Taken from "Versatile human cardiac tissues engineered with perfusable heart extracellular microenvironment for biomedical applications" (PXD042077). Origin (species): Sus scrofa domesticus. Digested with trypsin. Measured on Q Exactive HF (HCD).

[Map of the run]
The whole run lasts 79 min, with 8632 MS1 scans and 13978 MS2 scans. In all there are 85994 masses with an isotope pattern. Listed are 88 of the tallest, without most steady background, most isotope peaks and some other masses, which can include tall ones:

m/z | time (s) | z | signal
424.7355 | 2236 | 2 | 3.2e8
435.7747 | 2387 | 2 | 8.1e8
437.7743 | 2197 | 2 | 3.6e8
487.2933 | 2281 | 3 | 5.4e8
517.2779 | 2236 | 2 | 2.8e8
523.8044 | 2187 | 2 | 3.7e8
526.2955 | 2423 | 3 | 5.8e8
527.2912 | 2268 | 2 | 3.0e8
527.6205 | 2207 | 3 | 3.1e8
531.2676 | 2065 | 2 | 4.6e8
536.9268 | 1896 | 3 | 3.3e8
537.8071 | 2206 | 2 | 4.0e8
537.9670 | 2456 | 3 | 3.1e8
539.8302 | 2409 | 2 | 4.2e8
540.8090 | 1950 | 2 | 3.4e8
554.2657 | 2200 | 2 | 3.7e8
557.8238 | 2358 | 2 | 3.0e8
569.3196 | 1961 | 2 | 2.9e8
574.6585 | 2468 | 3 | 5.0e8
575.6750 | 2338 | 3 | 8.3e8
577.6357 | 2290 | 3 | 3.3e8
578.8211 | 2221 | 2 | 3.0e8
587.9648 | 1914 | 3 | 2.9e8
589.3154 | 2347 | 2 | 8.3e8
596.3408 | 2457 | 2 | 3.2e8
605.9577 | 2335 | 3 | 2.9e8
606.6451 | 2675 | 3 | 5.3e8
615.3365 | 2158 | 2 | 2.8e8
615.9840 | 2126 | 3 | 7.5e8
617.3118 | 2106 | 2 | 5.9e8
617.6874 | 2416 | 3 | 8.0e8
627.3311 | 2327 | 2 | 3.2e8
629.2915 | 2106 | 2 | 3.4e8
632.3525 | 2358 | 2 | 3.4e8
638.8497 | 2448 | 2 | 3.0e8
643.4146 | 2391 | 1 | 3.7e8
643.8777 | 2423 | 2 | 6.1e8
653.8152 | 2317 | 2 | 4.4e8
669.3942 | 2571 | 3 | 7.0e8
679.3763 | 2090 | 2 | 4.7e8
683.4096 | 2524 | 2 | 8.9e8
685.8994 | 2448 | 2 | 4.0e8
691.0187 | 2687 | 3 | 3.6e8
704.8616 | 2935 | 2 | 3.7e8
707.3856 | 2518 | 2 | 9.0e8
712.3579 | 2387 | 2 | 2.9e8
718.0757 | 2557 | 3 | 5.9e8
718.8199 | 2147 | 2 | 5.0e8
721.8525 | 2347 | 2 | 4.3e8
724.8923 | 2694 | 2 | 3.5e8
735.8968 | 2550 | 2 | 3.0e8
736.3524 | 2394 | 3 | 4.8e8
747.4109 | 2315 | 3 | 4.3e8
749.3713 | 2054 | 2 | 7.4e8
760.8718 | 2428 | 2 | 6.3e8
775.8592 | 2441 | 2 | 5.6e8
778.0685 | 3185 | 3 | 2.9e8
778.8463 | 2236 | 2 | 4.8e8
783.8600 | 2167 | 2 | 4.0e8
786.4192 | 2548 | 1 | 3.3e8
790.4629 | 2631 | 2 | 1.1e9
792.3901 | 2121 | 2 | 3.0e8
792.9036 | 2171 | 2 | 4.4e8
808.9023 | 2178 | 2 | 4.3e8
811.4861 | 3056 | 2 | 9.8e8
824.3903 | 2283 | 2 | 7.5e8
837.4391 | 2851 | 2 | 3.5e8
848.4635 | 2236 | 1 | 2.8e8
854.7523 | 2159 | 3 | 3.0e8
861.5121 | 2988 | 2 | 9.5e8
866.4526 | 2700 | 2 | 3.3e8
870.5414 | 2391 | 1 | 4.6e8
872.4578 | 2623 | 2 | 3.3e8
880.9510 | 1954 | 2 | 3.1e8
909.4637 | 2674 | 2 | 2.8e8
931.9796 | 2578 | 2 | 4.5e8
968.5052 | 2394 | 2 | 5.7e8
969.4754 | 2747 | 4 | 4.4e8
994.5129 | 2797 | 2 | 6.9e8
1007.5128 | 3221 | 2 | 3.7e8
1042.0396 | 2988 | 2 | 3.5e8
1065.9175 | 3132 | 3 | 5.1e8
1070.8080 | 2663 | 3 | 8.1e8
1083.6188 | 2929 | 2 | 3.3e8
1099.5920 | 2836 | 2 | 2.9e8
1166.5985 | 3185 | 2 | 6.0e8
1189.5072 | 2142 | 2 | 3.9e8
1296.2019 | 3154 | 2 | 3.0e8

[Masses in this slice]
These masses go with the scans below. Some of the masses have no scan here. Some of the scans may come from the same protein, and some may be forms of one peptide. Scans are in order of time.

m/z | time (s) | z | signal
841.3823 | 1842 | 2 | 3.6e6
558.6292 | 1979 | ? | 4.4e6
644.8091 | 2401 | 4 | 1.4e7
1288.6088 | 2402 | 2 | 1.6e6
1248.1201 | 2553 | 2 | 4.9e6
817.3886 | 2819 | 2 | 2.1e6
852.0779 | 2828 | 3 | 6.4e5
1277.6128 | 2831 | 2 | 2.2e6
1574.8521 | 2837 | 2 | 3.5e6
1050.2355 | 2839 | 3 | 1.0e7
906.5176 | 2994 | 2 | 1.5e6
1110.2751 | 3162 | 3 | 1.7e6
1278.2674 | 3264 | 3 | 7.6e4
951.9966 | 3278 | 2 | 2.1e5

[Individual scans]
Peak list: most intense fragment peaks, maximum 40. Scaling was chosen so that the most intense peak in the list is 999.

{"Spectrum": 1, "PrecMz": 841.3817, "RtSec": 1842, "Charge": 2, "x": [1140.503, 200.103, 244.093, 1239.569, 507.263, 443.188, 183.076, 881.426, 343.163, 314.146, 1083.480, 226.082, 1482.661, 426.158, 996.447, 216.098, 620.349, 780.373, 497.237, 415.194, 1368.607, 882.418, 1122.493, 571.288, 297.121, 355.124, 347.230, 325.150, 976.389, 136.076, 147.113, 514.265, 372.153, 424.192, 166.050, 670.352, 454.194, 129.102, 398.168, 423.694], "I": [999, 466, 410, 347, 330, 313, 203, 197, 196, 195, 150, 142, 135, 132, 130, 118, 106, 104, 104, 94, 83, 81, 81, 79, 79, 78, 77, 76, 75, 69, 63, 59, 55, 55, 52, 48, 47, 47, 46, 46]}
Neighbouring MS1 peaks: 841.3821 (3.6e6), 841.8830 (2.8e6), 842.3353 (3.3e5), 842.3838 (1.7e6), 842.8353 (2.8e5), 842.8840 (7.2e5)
Proposed peptide: AQNEVGSDTC(cam)IC(cam)TVK
P(correct): 0.99
Peak labels:
129.102	y1-H2O
147.113	y1
183.076	b2-NH3
200.103	b2
216.098	internal NE-CO
226.082	internal NE-H2O
244.093	internal NE
297.121	b3-NH3
314.146	b3
325.150	internal NEV-H2O
343.163	internal NEV
347.230	y3
372.153	internal QNE
415.194	a4
426.158	b4-NH3
443.188	b4
507.263	y4
620.349	y5
780.373	y6
881.426	y7
996.447	y8
1083.480	y9
1122.493	y10-H2O
1140.503	y10
1239.569	y11
1368.607	y12
1482.661	y13

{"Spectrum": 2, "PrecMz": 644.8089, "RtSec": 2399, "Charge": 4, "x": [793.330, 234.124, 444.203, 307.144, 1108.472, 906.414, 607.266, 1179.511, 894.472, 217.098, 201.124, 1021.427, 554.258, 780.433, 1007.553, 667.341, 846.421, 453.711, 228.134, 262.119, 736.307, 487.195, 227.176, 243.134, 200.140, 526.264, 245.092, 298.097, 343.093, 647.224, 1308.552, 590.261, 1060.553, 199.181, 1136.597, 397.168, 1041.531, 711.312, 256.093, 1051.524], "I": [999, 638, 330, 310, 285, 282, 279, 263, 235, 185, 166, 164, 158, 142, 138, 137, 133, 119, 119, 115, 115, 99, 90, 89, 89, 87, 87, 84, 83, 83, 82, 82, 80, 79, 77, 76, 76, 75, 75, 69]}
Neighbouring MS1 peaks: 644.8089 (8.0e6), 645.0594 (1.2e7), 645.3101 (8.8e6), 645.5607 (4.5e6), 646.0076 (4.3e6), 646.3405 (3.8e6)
Proposed peptide: NFDTSLHILNLEASDIGEYHC(cam)K
P(correct): 0.99
Peak labels:
199.181	internal IL-CO
200.140	internal LN-CO
201.124	internal SL
227.176	internal IL
228.134	internal LN
234.124	a2
243.134	internal LE
245.092	b2-NH3
262.119	b2
298.097	internal HC(cam)
307.144	y2
397.168	y6 2+
444.203	y3
453.711	y7 2+
487.195	internal GEYH
590.261	y10 2+
607.266	y4
736.307	y5
793.330	y6
906.414	y7
1041.531	b9
1108.472	y9
1179.511	y10
1308.552	y11

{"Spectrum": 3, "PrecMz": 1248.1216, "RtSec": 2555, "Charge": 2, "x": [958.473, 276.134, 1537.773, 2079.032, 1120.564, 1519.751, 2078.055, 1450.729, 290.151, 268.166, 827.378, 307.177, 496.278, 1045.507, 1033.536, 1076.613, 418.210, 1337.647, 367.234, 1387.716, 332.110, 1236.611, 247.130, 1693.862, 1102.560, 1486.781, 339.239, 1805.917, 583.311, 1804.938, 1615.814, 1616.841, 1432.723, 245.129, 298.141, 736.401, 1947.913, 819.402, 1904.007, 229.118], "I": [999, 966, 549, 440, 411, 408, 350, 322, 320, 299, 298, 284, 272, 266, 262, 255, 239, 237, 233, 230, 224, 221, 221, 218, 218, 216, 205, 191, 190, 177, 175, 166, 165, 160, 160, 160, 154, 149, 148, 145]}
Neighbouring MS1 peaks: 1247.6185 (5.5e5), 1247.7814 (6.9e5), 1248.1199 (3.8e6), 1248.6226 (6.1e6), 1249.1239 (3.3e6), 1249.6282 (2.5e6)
Proposed peptide: AAFQPEASPSHLTLSPGLVESEDL
P(correct): 0.90
Peak labels:
229.118	y2-H2O
247.130	y2
268.166	internal PGL
276.134	internal FQ
290.151	b3
298.141	internal PEA
332.110	internal SED
367.234	internal PGLV
418.210	b4
496.278	internal PGLVE
583.311	internal PGLVES
958.473	y9
1045.507	y10
1236.611	b12
1337.647	b13
1432.723	b14-H2O
1450.729	b14
1519.751	b15-H2O
1537.773	b15
1693.862	y16
1804.938	b18
1904.007	b19
2078.055	y20

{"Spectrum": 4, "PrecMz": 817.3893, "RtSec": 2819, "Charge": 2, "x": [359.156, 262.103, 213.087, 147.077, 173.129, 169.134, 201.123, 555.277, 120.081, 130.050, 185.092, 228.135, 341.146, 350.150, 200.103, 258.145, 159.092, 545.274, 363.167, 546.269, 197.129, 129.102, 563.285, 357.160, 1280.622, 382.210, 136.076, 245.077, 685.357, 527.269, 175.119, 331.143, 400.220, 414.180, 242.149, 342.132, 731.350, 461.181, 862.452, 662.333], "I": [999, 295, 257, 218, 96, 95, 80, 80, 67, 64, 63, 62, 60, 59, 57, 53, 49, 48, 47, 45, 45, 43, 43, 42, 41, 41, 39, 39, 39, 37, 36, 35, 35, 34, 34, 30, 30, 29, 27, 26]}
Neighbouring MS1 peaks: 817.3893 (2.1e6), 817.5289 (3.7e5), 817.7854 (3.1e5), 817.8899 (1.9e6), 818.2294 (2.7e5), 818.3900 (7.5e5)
Proposed peptide: SIAQYWLGC(cam)PVPDQ
P(correct): 0.99
Peak labels:
130.050	y1-NH3
136.076	imm. Y
147.077	y1
159.092	imm. W
169.134	internal PV-CO
173.129	a2
185.092	internal PD-CO
197.129	internal PV
200.103	internal AQ
201.123	b2
213.087	internal PD
245.077	y2-NH3
262.103	y2
331.143	internal LGC(cam)
341.146	y3-H2O
342.132	y3-NH3
350.150	internal YW
357.160	internal C(cam)PV
359.156	y3
363.167	internal AQY
382.210	b4-H2O
400.220	b4
414.180	internal GC(cam)PV
545.274	b5-H2O
555.277	y5
563.285	b5
731.350	b6-H2O
862.452	b7

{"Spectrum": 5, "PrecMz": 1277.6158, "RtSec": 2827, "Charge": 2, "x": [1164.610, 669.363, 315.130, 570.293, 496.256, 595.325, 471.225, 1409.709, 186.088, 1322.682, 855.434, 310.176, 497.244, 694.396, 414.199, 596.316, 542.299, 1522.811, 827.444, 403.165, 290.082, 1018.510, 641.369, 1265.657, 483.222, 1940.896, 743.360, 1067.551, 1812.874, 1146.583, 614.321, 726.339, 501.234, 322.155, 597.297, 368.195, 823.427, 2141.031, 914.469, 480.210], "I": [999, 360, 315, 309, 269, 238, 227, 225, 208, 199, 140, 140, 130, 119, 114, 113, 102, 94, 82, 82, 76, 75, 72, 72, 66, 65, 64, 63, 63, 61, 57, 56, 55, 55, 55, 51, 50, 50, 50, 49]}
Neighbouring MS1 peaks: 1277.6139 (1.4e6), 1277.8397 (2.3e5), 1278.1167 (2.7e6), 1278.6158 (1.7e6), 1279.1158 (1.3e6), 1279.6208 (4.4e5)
Proposed peptide: NAEVSLEC(cam)ELSGTPPFEVVWYK
P(correct): 0.99
Peak labels:
186.088	b2
290.082	internal EC(cam)
310.176	y2
315.130	b3
403.165	internal LEC(cam)
414.199	b4
471.225	internal PPFE
483.222	b5-H2O
496.256	y3
501.234	b5
570.293	internal PPFEV
595.325	y4
614.321	b6
669.363	internal PPFEVV
694.396	y5
726.339	b7-NH3
743.360	b7
1067.551	y8
1164.610	y9
1265.657	y10
1322.682	y11
1409.709	y12
1522.811	y13
1940.896	y16
2141.031	y18

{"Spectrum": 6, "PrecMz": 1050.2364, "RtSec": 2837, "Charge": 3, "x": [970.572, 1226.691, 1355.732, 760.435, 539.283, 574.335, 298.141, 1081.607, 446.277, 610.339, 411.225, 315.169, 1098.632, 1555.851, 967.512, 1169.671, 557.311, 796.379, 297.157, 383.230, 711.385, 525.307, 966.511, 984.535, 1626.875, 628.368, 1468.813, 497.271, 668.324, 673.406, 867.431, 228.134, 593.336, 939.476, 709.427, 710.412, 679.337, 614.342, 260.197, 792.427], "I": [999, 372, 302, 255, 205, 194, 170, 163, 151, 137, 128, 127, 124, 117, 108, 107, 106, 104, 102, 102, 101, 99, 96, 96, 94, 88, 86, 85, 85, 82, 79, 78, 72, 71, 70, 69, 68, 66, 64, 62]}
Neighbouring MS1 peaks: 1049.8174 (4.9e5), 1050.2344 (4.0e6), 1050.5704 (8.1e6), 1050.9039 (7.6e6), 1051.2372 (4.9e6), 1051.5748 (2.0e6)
Proposed peptide: LNSLTVVAGEPAELQASIEGAQPISVQWLK
P(correct): 0.99
Peak labels:
228.134	b2
260.197	y2
297.157	b3-H2O
298.141	b3-NH3
315.169	b3
411.225	b4-NH3
446.277	y3
525.307	internal PISVQ
539.283	internal PAELQ
557.311	y4-NH3
574.335	y4
628.368	b6
673.406	y5
709.427	b7-H2O
710.412	b7-NH3
711.385	internal PISVQW
760.435	y6
967.512	b10-NH3
970.572	y8
984.535	b10
1098.632	y9
1169.671	y10
1226.691	y11
1355.732	y12
1468.813	y13
1555.851	y14
1626.875	y15

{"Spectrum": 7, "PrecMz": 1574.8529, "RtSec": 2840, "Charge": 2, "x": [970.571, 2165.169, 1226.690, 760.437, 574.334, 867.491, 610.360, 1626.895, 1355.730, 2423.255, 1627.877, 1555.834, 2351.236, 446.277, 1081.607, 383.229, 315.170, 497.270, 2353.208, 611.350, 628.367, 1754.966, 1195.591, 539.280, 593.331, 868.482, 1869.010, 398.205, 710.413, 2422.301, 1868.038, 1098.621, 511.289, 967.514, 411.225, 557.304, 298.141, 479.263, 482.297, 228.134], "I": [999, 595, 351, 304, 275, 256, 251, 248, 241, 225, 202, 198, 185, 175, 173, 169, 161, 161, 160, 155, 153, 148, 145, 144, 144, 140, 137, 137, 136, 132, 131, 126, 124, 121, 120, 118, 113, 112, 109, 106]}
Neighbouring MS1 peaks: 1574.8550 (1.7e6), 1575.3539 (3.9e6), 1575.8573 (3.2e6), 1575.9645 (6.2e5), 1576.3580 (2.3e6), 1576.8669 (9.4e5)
Same neutral mass as scan 6, in a different charge state and at about the same time. The peaks in common include that scan's y4, y6, y8, y9, y11, y12, y14 and y15.
Proposed peptide: LNSLTVVAGEPAELQASIEGAQPISVQWLK
P(correct): 0.99
Peak labels:
228.134	b2
298.141	b3-NH3
315.170	b3
411.225	b4-NH3
446.277	y3
511.289	b5-H2O
539.280	internal PAELQ
557.304	y4-NH3
574.334	y4
610.360	b6-H2O
611.350	b6-NH3
628.367	b6
710.413	b7-NH3
760.437	y6
967.514	b10-NH3
970.571	y8
1081.607	b11
1098.621	y9
1226.690	y11
1355.730	y12
1555.834	y14
1626.895	y15
1754.966	y16
1868.038	y17
2165.169	y20
2351.236	y22
2422.301	y23

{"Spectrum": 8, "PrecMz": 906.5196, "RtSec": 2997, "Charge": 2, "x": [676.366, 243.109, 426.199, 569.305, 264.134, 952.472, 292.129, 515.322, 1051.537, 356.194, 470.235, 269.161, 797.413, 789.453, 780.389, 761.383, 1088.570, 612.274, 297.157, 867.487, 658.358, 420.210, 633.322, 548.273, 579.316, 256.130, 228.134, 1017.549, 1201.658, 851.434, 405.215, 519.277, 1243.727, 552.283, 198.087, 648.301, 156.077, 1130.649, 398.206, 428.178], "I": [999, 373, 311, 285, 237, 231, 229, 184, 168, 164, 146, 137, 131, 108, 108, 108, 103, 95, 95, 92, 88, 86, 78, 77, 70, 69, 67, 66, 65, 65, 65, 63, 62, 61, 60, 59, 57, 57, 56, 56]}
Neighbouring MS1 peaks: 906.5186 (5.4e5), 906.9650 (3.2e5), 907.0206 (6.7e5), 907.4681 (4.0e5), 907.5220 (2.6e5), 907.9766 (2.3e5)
Proposed peptide: (cam)-ANINVLDLIIPPSFTK
P(correct): 0.70
Peak labels:
228.134	internal NI
243.109	b2
356.194	b3
470.235	b4
552.283	b5-NH3
569.305	b5
579.316	y5
658.358	y6-H2O
676.366	y6
780.389	b7-NH3
789.453	y7
797.413	b7
1130.649	y10
1243.727	y11

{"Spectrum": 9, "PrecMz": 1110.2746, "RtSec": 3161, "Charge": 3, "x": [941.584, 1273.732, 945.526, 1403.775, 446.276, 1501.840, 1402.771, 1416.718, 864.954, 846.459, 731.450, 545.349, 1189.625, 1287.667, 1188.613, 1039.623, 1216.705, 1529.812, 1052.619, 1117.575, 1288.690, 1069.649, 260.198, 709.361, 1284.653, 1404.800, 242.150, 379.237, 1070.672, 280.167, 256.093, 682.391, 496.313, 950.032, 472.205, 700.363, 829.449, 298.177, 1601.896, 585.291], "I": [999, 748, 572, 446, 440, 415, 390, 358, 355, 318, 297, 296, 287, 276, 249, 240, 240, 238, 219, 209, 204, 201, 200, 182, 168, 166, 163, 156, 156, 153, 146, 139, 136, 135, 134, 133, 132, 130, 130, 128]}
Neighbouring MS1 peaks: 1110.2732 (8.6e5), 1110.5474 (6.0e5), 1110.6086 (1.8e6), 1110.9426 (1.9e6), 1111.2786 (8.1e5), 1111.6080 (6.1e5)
Proposed peptide: KLSDTSTLVGDAVELQAVVEGFQPISVVWLK
P(correct): 0.99
Peak labels:
242.150	internal LQ
260.198	y2
280.167	internal PIS-H2O
298.177	internal PIS
446.276	y3
496.313	internal PISVV
545.349	y4
682.391	internal PISVVW
731.450	y6
829.449	b16 2+
846.459	b8
864.954	b17 2+
941.584	y8
945.526	b9
1052.619	y9-NH3
1069.649	y9
1117.575	b11
1188.613	b12
1189.625	b12 isotope
1216.705	y10
1273.732	y11
1287.667	b13
1402.771	y12
1403.775	y12 isotope
1416.718	b14
1501.840	y13
1529.812	b15

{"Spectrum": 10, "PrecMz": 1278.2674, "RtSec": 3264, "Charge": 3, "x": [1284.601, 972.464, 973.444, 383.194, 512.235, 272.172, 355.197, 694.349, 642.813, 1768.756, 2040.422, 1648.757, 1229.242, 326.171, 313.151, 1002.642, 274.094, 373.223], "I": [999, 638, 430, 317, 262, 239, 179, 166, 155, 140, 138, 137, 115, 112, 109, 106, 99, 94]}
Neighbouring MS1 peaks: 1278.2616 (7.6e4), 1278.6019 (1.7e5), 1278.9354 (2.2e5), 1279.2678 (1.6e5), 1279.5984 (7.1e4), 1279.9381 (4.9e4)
Proposed peptide: (ac)-SGPVELSVQDLNDLLSDGSGC(cam)YSLPSQPC(cam)NEVTPR
P(correct): 0.60
Peak labels:
272.172	y2
313.151	internal PSQ
326.171	internal PVE
355.197	a4
373.223	y3
383.194	b4
512.235	b5
642.813	y11 2+
694.349	b7-H2O
972.464	y8
1284.601	y11

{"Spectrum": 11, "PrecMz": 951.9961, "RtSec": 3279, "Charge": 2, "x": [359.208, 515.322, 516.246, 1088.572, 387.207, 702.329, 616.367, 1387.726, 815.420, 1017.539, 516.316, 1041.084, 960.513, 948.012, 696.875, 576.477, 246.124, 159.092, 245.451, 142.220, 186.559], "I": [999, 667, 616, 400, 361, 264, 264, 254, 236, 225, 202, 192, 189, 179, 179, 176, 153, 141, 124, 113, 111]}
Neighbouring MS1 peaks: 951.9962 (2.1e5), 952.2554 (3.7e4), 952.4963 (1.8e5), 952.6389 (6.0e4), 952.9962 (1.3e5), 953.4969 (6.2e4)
Proposed peptide: unidentified

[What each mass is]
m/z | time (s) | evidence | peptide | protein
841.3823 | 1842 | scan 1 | AQNEVGSDTC(cam)IC(cam)TVK | Titin (A0A480SN35)
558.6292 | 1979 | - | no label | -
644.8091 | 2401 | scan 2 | NFDTSLHILNLEASDIGEYHC(cam)K | Titin (A0A480SN35)
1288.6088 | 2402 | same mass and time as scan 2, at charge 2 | NFDTSLHILNLEASDIGEYHC(cam)K | Titin (A0A480SN35)
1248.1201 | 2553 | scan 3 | AAFQPEASPSHLTLSPGLVESEDL | Palladin (A0A8D1TUU9)
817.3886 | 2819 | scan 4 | SIAQYWLGC(cam)PVPDQ | VTN
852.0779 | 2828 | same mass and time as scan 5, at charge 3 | NAEVSLEC(cam)ELSGTPPFEVVWYK | Titin (A0A480SN35)
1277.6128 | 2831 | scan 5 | NAEVSLEC(cam)ELSGTPPFEVVWYK | Titin (A0A480SN35)
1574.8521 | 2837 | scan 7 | LNSLTVVAGEPAELQASIEGAQPISVQWLK | Titin (A0A480SN35)
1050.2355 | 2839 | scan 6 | LNSLTVVAGEPAELQASIEGAQPISVQWLK | Titin (A0A480SN35)
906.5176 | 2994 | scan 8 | (cam)-ANINVLDLIIPPSFTK (uncertain) | Titin (A0A480SN35), if the peptide is right
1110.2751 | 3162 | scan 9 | KLSDTSTLVGDAVELQAVVEGFQPISVVWLK | a variant or close relative of Titin (A0A480SN35)
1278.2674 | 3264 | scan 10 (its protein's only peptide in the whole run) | (ac)-SGPVELSVQDLNDLLSDGSGC(cam)YSLPSQPC(cam)NEVTPR (uncertain) | DUSP3, if the peptide is right (rests on one peptide)
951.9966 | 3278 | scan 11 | no label | -

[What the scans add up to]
- Scans 1, 2, 5, 6, 7 and 9: 5 peptides of Titin (A0A480SN35) or of its close relatives. Scan 8 may belong here too.